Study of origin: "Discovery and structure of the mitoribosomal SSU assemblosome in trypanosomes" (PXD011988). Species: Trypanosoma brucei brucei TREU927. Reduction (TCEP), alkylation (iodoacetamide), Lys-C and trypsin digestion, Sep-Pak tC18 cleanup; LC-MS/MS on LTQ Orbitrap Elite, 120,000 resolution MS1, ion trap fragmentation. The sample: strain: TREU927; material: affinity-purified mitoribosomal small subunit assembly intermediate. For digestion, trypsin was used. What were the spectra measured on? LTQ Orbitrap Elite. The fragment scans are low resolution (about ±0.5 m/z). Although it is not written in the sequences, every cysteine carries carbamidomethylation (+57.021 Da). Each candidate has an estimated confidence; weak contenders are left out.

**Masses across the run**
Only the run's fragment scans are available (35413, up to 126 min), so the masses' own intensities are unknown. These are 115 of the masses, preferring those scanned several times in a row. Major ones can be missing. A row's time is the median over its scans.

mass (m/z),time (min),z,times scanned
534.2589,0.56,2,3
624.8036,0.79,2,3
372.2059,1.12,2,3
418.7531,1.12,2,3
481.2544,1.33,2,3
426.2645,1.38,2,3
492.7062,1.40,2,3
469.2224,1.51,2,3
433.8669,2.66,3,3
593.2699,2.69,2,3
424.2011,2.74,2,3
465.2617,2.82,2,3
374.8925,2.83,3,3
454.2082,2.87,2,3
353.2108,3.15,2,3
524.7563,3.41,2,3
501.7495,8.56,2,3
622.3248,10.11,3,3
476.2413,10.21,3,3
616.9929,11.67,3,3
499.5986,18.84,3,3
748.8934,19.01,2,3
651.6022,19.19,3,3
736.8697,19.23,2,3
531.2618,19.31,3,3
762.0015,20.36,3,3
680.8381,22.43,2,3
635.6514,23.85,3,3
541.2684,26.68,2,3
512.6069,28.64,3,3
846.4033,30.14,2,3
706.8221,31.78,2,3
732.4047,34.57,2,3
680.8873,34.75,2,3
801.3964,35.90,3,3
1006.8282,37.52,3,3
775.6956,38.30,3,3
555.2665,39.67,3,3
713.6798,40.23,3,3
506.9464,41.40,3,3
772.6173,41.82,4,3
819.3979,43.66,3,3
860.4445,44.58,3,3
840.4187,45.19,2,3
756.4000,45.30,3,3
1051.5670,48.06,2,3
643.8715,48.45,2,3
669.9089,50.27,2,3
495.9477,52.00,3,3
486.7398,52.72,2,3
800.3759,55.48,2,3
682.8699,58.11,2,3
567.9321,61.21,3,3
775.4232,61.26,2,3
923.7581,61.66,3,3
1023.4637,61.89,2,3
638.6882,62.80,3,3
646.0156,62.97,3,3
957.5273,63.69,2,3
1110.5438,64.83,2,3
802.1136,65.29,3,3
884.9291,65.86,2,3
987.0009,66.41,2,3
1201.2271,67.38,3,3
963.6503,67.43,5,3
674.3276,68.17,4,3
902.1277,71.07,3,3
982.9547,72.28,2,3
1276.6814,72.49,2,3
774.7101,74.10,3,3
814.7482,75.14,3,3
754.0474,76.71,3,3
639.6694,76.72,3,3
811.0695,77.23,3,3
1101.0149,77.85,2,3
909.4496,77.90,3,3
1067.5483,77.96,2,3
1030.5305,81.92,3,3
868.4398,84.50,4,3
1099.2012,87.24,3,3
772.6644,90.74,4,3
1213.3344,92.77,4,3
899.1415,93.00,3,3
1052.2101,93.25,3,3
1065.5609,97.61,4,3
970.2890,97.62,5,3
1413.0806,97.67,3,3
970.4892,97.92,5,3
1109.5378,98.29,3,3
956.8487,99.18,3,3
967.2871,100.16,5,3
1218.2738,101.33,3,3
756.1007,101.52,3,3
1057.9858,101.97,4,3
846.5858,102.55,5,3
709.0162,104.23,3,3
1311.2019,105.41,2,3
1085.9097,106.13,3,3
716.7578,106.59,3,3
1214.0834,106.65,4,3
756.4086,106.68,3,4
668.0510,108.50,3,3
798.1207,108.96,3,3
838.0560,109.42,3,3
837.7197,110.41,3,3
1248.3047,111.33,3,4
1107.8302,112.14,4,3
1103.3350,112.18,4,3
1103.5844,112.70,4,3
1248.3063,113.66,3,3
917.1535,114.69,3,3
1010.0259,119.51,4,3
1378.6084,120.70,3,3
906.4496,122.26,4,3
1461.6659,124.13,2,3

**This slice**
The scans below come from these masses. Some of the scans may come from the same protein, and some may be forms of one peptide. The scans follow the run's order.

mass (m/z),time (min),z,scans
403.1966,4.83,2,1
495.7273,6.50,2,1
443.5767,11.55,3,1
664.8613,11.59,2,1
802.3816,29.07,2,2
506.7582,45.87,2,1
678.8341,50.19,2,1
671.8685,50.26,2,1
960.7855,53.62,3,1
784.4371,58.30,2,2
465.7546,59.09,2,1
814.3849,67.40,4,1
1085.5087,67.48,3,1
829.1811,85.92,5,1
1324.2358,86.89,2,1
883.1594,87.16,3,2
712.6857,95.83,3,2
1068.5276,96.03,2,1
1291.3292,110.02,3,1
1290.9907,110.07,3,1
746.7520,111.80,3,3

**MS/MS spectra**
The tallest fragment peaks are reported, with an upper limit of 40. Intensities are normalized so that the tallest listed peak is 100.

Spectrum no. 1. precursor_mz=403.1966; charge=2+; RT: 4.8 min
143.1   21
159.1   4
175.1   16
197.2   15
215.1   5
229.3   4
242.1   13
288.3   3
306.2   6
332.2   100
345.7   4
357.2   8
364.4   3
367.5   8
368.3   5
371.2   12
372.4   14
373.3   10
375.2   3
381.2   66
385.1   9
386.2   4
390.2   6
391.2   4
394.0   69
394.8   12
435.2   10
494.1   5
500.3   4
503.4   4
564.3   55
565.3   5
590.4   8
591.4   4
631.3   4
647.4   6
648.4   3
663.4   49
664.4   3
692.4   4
Peak assignments:
143.1	b2
175.1	y1
242.1	b3
306.2	y2
332.2	y5^2+
371.2	b4
394.0	parent-H2O^2+
435.2	y3
500.3	b5
564.3	y4
565.3	y4 isotope
631.3	b6
663.4	y5
664.4	y5 isotope
Rank 1: AAVEEMR
Confidence in the match: secure, 99%
From: Uncharacterized protein (Tb09.160.3220, Q38F80)

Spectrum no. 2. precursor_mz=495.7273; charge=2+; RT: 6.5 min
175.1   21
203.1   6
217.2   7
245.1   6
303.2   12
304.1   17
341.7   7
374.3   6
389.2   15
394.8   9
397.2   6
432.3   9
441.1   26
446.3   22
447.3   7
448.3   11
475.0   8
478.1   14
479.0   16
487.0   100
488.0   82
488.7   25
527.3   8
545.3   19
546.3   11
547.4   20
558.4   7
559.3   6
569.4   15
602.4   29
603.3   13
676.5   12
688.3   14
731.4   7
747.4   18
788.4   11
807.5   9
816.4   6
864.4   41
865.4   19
Peak assignments:
175.1	a2 or y1
203.1	b2
389.2	b4
394.8	y8^2+
446.3	y4
447.3	y4 isotope
487.0	parent-H2O^2+
545.3	y5 or b6
602.4	y6
603.3	y6 isotope
731.4	y7
788.4	y8
816.4	b9
Rank 1: DSGEGVDGVR
Confidence in the match: secure, 99%
From: Uncharacterized protein (Tb09.160.3220, Q38F80)

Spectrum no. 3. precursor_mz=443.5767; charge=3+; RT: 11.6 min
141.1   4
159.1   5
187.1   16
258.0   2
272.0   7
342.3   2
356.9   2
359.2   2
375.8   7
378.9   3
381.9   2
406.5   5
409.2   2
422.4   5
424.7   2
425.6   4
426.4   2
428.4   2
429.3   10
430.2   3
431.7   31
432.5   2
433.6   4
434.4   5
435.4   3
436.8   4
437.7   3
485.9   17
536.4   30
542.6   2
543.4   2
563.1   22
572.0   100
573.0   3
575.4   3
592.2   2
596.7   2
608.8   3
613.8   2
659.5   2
Peak assignments:
187.1	b2
272.0	y2
378.9	y7^2+
429.3	y8^2+
485.9	y9^2+
536.4	y10^2+
563.1	y11-NH3^2+ or y11-H2O^2+
572.0	y11^2+
Rank 1: GEATLTVDAAKPR
Confidence in the match: secure, 99%
From: Uncharacterized protein (Tb09.160.3220, Q38F80)

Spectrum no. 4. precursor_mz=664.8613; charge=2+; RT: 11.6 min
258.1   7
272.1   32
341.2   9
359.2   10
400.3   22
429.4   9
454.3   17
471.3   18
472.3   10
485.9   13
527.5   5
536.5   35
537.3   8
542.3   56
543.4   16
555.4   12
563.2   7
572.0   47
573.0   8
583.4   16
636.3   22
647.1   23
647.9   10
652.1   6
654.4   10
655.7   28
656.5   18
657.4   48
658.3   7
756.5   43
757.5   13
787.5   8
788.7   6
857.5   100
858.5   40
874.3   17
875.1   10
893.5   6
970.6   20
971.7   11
The same neutral mass as scan 3, at another charge and at about the same time. Recurring here: scan 3's y2, y8^2+, y9^2+, y10^2+ and y11^2+.
Peak assignments:
258.1	b3
272.1	y2
341.2	b4-H2O
359.2	b4
400.3	y3
429.4	y8^2+
454.3	b5-H2O or y4-NH3
471.3	y4
472.3	b5
485.9	y9^2+
527.5	y10-H2O^2+
536.5	y10^2+
542.3	y5
543.4	y5 isotope
572.0	y11^2+
636.3	y12^2+
654.4	b7-H2O
655.7	parent-H2O^2+
657.4	y6
658.3	y6 isotope
756.5	y7
757.5	y7 isotope
787.5	b8
857.5	y8
970.6	y9
971.7	y9 isotope
Rank 1: GEATLTVDAAKPR
Confidence in the match: secure, 99%
From: Uncharacterized protein (Tb09.160.3220, Q38F80)

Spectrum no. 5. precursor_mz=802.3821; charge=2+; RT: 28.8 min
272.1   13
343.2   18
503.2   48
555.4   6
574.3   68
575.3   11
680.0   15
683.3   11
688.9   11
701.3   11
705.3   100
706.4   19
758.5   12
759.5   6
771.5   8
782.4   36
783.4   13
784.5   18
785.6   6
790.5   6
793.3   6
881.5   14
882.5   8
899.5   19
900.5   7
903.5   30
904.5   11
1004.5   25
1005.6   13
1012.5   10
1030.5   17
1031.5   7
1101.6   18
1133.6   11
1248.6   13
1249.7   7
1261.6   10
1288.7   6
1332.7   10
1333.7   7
Peak assignments:
272.1	y2
343.2	y3
503.2	y4
574.3	y5
575.3	y5 isotope
680.0	y12-H2O^2+
683.3	b7-H2O
688.9	y12^2+
701.3	b7
705.3	y6
706.4	y6 isotope
782.4	b8-H2O
783.4	b8-H2O isotope
793.3	parent-H2O^2+
881.5	b9-H2O
899.5	b9
900.5	b9 isotope
903.5	y8
904.5	y8 isotope
1004.5	y9
1005.6	y9 isotope
1012.5	b10-H2O
1030.5	b10
1031.5	b10 isotope
1101.6	b11
1133.6	y10
1248.6	y11
1249.7	y11 isotope
1261.6	b12
1332.7	b13
1333.7	b13 isotope
Rank 1: AGVQDETVVMACAPR
Confidence in the match: secure, 99%
From: Uncharacterized protein (Tb09.160.3220, Q38F80)

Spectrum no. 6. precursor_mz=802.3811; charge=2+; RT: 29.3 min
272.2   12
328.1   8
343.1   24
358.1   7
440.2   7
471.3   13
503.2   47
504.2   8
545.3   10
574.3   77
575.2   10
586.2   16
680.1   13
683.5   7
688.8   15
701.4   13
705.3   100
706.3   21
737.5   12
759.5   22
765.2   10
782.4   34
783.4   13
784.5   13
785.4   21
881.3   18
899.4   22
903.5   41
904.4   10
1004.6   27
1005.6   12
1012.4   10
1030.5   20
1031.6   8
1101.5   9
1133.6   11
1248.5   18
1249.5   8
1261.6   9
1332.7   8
The same precursor as scan 5. Recurring here: scan 5's y4, y5, y6, y8, y9, y10, y11 and y12^2+.
Peak assignments:
272.2	y2
328.1	a4
343.1	y3
471.3	b5
503.2	y4
504.2	y4 isotope
574.3	y5
575.2	y5 isotope
680.1	y12-H2O^2+
683.5	b7-H2O
688.8	y12^2+
701.4	b7
705.3	y6
706.3	y6 isotope
782.4	b8-H2O
899.4	b9
903.5	y8
904.4	y8 isotope
1004.6	y9
1005.6	y9 isotope
1012.4	b10-H2O
1030.5	b10
1031.6	b10 isotope
1101.5	b11
1133.6	y10
1248.5	y11
1249.5	y11 isotope
1261.6	b12
Rank 1: AGVQDETVVMACAPR
Confidence in the match: secure, 99%
From: Uncharacterized protein (Tb09.160.3220, Q38F80)

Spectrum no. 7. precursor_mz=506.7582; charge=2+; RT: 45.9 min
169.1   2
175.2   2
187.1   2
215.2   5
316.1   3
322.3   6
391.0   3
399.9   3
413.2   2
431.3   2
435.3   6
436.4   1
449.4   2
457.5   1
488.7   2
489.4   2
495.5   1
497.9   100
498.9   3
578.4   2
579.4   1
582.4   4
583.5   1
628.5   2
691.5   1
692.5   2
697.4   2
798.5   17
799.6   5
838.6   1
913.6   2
Peak assignments:
175.2	y1
215.2	b2
316.1	b3
322.3	y2
399.9	y6^2+
413.2	b4-H2O
431.3	b4
435.3	y3
436.4	y3 isotope
497.9	parent-H2O^2+
578.4	b5
582.4	y4
583.5	y4 isotope
798.5	y6
799.6	y6 isotope
913.6	y7
Rank 1: VDTDFLFR
Confidence in the match: secure, 99%
From: Uncharacterized protein (Tb09.160.3220, Q38F80)

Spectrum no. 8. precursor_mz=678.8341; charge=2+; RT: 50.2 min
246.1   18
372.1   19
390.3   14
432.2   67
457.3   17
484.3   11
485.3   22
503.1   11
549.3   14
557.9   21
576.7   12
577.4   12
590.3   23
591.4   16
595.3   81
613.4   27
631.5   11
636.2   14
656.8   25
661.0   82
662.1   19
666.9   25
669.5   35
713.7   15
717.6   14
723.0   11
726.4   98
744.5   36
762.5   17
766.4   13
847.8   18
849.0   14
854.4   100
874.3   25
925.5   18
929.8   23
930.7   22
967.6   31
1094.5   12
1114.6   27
Peak assignments:
246.1	y2
390.3	b3
432.2	y4
484.3	y8^2+
485.3	b4-H2O
557.9	y9^2+
595.3	y5
613.4	b5-H2O
631.5	b5
669.5	parent-H2O^2+
726.4	y6
744.5	b6-H2O
762.5	b6
854.4	y7
925.5	b7
967.6	y8
1094.5	b9-NH3
1114.6	y9
Rank 1: ELFLQMYGEAR
Confidence in the match: secure, 99%
From: Uncharacterized protein (Tb09.160.3220, Q38F80)

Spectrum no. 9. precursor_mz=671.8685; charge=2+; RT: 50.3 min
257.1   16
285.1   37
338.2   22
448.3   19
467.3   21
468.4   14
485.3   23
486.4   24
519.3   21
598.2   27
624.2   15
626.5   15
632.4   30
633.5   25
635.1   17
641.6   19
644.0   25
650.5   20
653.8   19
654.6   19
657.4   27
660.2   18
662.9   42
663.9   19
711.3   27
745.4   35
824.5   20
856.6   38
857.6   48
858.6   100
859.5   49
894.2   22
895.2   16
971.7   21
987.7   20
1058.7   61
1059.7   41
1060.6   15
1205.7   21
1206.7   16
Peak assignments:
257.1	a2
285.1	b2
338.2	b3-H2O
448.3	y3
467.3	b4-H2O
485.3	b4
519.3	y4
598.2	b5
632.4	y5
662.9	parent-H2O^2+
711.3	b6
745.4	y6
824.5	b7
858.6	y7
859.5	y7 isotope
987.7	y8
1058.7	y9
1059.7	y9 isotope
1205.7	y10
1206.7	y10 isotope
Rank 1: HFAELLIALCR
Confidence in the match: secure, 99%
From: Uncharacterized protein (Tb09.160.3220, Q38F80)

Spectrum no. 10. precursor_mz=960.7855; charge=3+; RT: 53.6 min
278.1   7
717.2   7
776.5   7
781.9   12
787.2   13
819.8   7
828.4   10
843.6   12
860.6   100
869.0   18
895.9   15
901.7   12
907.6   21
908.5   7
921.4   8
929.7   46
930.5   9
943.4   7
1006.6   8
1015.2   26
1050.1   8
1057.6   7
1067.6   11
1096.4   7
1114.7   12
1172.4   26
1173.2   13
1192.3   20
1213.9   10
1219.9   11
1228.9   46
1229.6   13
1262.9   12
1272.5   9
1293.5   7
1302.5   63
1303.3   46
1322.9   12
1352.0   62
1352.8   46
Peak assignments:
278.1	y2
781.9	b21^3+
787.2	b14^2+
819.8	b22^3+
843.6	b15^2+
901.7	b24^3+
907.6	b16^2+
1050.1	b19^2+
1067.6	y9
1114.7	b20^2+
1172.4	b21^2+
1219.9	b22-H2O^2+
1228.9	b22^2+
1302.5	b23^2+
1352.0	b24^2+
Rank 1: NSAEEQGRREEGTQLQLTAEDLFVC
Confidence in the match: probable, 90%
From: Uncharacterized protein (Tb09.160.3220, Q38F80)

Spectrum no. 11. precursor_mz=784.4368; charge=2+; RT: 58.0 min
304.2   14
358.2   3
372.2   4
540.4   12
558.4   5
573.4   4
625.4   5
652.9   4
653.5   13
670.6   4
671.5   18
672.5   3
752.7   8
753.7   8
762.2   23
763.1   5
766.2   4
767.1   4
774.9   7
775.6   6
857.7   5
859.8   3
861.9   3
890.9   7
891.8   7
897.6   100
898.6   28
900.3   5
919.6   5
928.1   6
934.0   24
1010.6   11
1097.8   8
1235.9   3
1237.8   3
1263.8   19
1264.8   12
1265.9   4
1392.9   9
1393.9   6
Peak assignments:
358.2	b3
540.4	b5-H2O
558.4	b5
573.4	y5
653.5	b6-H2O
670.6	y12^2+
671.5	b6
672.5	y6
775.6	parent-H2O^2+
897.6	y8
898.6	y8 isotope
1010.6	y9
1097.8	y10
Rank 1: VEELSLPQVDALVR
Confidence in the match: secure, 99%
From: Uncharacterized protein (Tb09.160.3220, Q38F80)

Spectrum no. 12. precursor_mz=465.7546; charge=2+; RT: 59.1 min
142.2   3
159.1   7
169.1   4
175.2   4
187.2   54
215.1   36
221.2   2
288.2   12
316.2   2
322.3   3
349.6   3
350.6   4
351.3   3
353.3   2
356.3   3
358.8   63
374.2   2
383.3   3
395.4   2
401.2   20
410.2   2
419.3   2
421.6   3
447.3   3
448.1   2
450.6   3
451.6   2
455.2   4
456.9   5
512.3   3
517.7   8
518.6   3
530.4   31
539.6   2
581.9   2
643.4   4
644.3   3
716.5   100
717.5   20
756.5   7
Peak assignments:
159.1	immonium W
175.2	y1
187.2	a2
215.1	b2
288.2	y2
358.8	y5^2+
401.2	b3 or y3
456.9	parent-H2O^2+
530.4	y4
643.4	b5
716.5	y5
717.5	y5 isotope
756.5	b6
Rank 1: DVWELLR
Confidence in the match: secure, 99%
From: Uncharacterized protein (Tb09.160.3220, Q38F80)

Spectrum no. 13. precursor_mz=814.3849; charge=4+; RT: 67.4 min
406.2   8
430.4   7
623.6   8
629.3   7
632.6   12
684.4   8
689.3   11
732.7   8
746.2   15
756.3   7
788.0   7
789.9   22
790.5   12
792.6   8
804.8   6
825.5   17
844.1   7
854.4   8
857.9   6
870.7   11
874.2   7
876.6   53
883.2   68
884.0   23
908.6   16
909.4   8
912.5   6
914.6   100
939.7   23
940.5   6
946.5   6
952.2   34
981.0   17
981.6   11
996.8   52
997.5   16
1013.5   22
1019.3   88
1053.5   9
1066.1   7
Peak assignments:
406.2	y3
629.3	b6
632.6	b11^2+
684.4	y5
689.3	b12^2+
732.7	y12^2+
746.2	b13^2+
789.9	y13^2+
825.5	y14^2+
854.4	y7
883.2	y15^2+
914.6	y23^3+
939.7	y16^2+
946.5	b9-H2O
952.2	y24^3+
981.0	y25^3+
996.8	y17^2+
1019.3	b18^2+ or y26^3+
Rank 1: AENSLNPTHWLNIDANCSLLHAVYDACR
Confidence in the match: secure, 99%
From: Uncharacterized protein (Tb09.160.3220, Q38F80)

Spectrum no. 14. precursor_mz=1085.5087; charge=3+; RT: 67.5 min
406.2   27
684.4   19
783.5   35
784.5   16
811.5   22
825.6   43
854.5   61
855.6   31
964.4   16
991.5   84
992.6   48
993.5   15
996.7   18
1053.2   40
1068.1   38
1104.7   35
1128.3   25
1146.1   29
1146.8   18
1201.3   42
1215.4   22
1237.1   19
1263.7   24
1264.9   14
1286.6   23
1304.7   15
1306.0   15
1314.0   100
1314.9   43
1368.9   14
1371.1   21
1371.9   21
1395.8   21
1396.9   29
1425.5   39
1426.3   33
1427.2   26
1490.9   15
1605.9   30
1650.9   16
The same neutral mass as scan 13, at another charge and at about the same time. Recurring here: that scan's y3, y5, y7, y14^2+ and y17^2+.
Peak assignments:
406.2	y3
684.4	y5
783.5	y6
784.5	y6 isotope
825.6	y14^2+
854.5	y7
855.6	y7 isotope
964.4	b9
991.5	y8
992.6	y8 isotope
996.7	y17^2+
1053.2	y18^2+
1104.7	y9
1146.1	y19^2+
1201.3	b21^2+
1263.7	b11
1264.9	b11 isotope
1286.6	b23^2+ or y11-H2O
1304.7	y11
1314.0	y22^2+
1371.1	y23^2+
1425.5	b25^2+
1490.9	b13
1605.9	b14
Rank 1: AENSLNPTHWLNIDANCSLLHAVYDACR
Confidence in the match: secure, 99%
From: Uncharacterized protein (Tb09.160.3220, Q38F80)

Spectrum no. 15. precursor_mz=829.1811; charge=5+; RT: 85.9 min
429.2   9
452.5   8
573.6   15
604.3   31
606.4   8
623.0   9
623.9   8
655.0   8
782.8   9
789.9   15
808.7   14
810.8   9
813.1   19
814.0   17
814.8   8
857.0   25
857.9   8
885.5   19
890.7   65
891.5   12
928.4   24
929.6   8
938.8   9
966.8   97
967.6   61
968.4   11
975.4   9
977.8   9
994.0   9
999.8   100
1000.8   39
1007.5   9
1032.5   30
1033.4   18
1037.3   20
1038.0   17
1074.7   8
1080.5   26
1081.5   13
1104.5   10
Peak assignments:
452.5	b8^2+
604.3	b5
606.4	y10^2+
655.0	y11^2+
857.0	y21^3+
890.7	y22^3+
928.4	y23^3+
966.8	y24^3+
977.8	b25^3+
999.8	y25^3+
1032.5	b9
1033.4	b9 isotope
1037.3	y26^3+
1080.5	y27^3+
Rank 1: CCAVLPMAELVDLTMALCFHLHLHPQETDQCDTSK with an M+1 precursor
Confidence in the match: probable, 85%
From: Uncharacterized protein (Tb09.160.3220, Q38F80)

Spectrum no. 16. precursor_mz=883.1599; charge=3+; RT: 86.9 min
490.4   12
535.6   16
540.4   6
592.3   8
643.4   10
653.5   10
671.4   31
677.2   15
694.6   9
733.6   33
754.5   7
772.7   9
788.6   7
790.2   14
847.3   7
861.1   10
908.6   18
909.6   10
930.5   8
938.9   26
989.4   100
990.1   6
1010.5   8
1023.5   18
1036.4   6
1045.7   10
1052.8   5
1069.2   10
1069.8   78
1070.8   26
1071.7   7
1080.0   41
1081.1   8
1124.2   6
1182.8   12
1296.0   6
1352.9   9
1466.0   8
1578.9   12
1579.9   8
Peak assignments:
490.4	y3
535.6	y9^2+
540.4	b6-H2O
592.3	y10^2+
643.4	a7
653.5	b7-H2O
671.4	b7
677.2	b13^2+
733.6	b14^2+
754.5	b8-H2O
772.7	b8
788.6	y6
790.2	b15^2+
930.5	b18^2+ or y16-NH3^2+
938.9	y16^2+
989.4	y17^2+
1023.5	b20^2+
1045.7	y18^2+
1052.8	y9-NH3
1069.8	y9
1070.8	y9 isotope
1080.0	b21^2+
1182.8	y10
1296.0	y11
1352.9	b13
1466.0	b14
1578.9	b15
1579.9	b15 isotope
Rank 1: SASLQAITPNQQLLLPALNALWER
Confidence in the match: probable, 90%
From: Uncharacterized protein (Tb09.160.3220, Q38F80)

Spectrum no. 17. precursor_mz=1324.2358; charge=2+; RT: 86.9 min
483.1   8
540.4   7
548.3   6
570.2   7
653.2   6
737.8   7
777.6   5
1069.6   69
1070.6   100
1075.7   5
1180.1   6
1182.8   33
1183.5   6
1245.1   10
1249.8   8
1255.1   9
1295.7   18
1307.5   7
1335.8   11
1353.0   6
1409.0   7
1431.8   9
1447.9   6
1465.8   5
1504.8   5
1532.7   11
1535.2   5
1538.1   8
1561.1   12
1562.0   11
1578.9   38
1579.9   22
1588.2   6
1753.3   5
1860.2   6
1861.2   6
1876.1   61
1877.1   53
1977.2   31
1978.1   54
Same neutral mass as scan 16, at another charge and at about the same time. Recurring here: that scan's b14, b15, y9, y10 and y11.
Peak assignments:
540.4	b6-H2O
1069.6	y9
1182.8	y10
1245.1	y22^2+
1295.7	y11
1335.8	b13-NH3
1409.0	y12
1447.9	b14-H2O
1465.8	b14
1578.9	b15
1579.9	b15 isotope
1860.2	b18
1861.2	b18 isotope
1876.1	y16
1877.1	y16 isotope
1977.2	y17
Rank 1: SASLQAITPNQQLLLPALNALWER
Confidence in the match: probable, 90%
From: Uncharacterized protein (Tb09.160.3220, Q38F80)

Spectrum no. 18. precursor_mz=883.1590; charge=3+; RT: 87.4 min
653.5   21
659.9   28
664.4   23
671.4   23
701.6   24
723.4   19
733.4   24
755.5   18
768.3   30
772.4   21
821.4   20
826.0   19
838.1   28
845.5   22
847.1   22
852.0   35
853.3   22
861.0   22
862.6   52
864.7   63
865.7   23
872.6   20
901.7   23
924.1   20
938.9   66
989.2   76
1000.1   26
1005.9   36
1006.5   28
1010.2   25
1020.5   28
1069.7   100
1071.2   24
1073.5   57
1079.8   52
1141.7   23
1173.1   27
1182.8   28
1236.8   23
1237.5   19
Same precursor as scan 16. Recurring here: that scan's b7, b8, b14^2+, b21^2+, y9, y10, y16^2+ and y17^2+.
Peak assignments:
653.5	b7-H2O
671.4	b7
733.4	b14^2+
755.5	b8-NH3
772.4	b8
901.7	y7
938.9	y16^2+
989.2	y17^2+
1069.7	y9
1079.8	b21^2+
1173.1	b22^2+
1182.8	y10
1237.5	b23^2+
Rank 1: SASLQAITPNQQLLLPALNALWER
Confidence in the match: uncertain, 60%
From: Uncharacterized protein (Tb09.160.3220, Q38F80), if the peptide is right

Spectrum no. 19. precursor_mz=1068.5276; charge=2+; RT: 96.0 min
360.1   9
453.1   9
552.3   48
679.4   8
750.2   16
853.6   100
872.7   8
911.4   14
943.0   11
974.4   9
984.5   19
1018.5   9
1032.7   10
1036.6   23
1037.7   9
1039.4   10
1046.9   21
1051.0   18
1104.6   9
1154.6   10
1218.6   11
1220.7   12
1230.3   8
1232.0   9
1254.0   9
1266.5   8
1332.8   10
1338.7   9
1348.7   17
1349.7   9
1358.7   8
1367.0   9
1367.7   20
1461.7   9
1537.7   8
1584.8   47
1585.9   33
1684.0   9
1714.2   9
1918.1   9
Peak assignments:
453.1	b4
552.3	y4
750.2	b7
911.4	y16^2+
984.5	y17^2+
1218.6	y10
1584.8	b15
1585.9	b15 isotope
1684.0	y15
Rank 1: APFDALLPAFYVAADEFTR, carrying a sodium ion in place of a proton (+21.982 Da) at an undetermined site
Confidence in the match: outside chance, 35%
From: Uncharacterized protein (Tb09.160.3220, Q38F80), if the peptide is right

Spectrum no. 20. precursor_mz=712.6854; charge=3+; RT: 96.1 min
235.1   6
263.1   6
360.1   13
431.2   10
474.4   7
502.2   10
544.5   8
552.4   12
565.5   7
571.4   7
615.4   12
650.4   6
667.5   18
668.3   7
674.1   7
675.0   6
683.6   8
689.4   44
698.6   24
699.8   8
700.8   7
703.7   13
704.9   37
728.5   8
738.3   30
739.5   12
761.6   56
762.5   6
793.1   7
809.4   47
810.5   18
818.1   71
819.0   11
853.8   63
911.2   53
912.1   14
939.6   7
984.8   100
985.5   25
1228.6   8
Peak assignments: none made
Rank 1: none found

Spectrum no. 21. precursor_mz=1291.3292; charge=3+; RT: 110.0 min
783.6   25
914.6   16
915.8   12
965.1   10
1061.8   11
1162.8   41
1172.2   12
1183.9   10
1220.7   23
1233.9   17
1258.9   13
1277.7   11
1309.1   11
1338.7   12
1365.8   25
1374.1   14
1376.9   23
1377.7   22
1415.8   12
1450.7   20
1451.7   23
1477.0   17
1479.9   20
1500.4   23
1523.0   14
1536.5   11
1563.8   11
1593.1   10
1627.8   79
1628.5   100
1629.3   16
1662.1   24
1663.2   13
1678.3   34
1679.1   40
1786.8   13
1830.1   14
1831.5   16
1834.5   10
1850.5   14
Peak assignments:
783.6	y6
914.6	y7
1061.8	y8
1162.8	y9
1220.7	y34^3+
1277.7	y10
1309.1	y23^2+
1376.9	y11
1450.7	y26^2+
1627.8	y30^2+
1662.1	y14
1663.2	y14 isotope
1678.3	y31^2+
1786.8	y33^2+
1830.1	y34^2+
Rank 1: VLSGCTPSAVAVLACSLTHLGDGEVVDTFMPWVLLR with an M+1 precursor
Confidence in the match: probable, 90%
From: Uncharacterized protein (Tb09.160.3220, Q38F80)

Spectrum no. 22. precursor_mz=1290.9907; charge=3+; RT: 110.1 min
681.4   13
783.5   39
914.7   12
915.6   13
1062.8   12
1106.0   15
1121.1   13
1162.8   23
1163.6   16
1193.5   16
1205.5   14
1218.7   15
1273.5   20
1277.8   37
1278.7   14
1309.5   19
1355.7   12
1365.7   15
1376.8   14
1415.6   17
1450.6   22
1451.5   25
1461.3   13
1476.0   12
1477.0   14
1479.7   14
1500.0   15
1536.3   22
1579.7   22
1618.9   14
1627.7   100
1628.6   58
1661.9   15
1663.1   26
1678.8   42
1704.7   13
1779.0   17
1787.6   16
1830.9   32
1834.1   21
Peak assignments:
783.5	y6
914.7	y7
1106.0	b22^2+
1162.8	y9
1193.5	y21^2+
1273.5	y22^2+
1277.8	y10
1278.7	y10 isotope
1376.8	y11
1450.6	y26^2+
1476.0	y12
1477.0	y12 isotope
1479.7	b29^2+
1500.0	y27^2+
1627.7	y30^2+
1661.9	y14
1834.1	y16
Rank 1: VLSGCTPSAVAVLACSLTHLGDGEVVDTFMPWVLLR
Confidence in the match: probable, 90%
From: Uncharacterized protein (Tb09.160.3220, Q38F80)

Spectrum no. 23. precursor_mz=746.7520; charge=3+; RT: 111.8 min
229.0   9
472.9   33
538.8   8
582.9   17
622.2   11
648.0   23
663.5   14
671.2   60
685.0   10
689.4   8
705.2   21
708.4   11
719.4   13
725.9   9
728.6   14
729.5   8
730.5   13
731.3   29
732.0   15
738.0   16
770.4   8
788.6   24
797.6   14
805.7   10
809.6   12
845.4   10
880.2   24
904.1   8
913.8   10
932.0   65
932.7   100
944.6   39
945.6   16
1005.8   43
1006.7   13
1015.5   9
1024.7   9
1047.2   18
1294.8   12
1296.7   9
Peak assignments:
472.9	y9^2+
648.0	b11^2+
663.5	y6 or y12^2+
671.2	y18^3+
788.6	b14^2+
845.4	b15^2+
913.8	b8
932.0	y17^2+
944.6	y9
945.6	y9 isotope
1005.8	y18^2+
1294.8	b11
Rank 1: DIFPIDVLHLMPALLANFAK
Confidence in the match: probable, 90%
From: Uncharacterized protein (Tb09.160.3220, Q38F80)

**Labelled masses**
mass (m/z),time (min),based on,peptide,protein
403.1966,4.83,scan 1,AAVEEMR,Uncharacterized protein (Q38F80)
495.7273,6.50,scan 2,DSGEGVDGVR,Uncharacterized protein (Q38F80)
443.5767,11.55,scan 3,GEATLTVDAAKPR,Uncharacterized protein (Q38F80)
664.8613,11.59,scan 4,GEATLTVDAAKPR,Uncharacterized protein (Q38F80)
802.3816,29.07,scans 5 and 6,AGVQDETVVMACAPR,Uncharacterized protein (Q38F80)
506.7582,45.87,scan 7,VDTDFLFR,Uncharacterized protein (Q38F80)
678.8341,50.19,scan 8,ELFLQMYGEAR,Uncharacterized protein (Q38F80)
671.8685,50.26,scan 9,HFAELLIALCR,Uncharacterized protein (Q38F80)
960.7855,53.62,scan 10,NSAEEQGRREEGTQLQLTAEDLFVC,Uncharacterized protein (Q38F80)
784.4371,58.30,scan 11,VEELSLPQVDALVR,Uncharacterized protein (Q38F80)
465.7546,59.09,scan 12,DVWELLR,Uncharacterized protein (Q38F80)
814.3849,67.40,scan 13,AENSLNPTHWLNIDANCSLLHAVYDACR,Uncharacterized protein (Q38F80)
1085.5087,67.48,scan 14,AENSLNPTHWLNIDANCSLLHAVYDACR,Uncharacterized protein (Q38F80)
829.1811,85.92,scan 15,CCAVLPMAELVDLTMALCFHLHLHPQETDQCDTSK with an M+1 precursor,Uncharacterized protein (Q38F80)
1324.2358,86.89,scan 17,SASLQAITPNQQLLLPALNALWER,Uncharacterized protein (Q38F80)
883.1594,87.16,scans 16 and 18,SASLQAITPNQQLLLPALNALWER,Uncharacterized protein (Q38F80)
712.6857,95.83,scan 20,no label,-
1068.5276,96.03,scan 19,APFDALLPAFYVAADEFTR + a sodium ion in place of a proton (+21.982 Da) (site open) (only a guess),"Uncharacterized protein (Q38F80), if the peptide is right"
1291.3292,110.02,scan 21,VLSGCTPSAVAVLACSLTHLGDGEVVDTFMPWVLLR with an M+1 precursor,Uncharacterized protein (Q38F80)
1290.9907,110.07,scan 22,VLSGCTPSAVAVLACSLTHLGDGEVVDTFMPWVLLR,Uncharacterized protein (Q38F80)
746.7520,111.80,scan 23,DIFPIDVLHLMPALLANFAK,Uncharacterized protein (Q38F80)

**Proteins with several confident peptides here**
- Scans 1, 2, 3, 4, 5, 6, 7, 8, 9, 10, 11, 12, 13, 14, 15, 16, 17, 21, 22 and 23: 15 peptides of Uncharacterized protein (Tb09.160.3220, Q38F80). These scans cover residues 913-919, 994-1029, 1036-1055, 1060-1098, 1100-1109, 1128-1153, 1158-1192, 1228-1265, 1275-1282, 1288-1294 and 1308-1345 of its 1345 residues. Scans 18 and 19 may belong here too.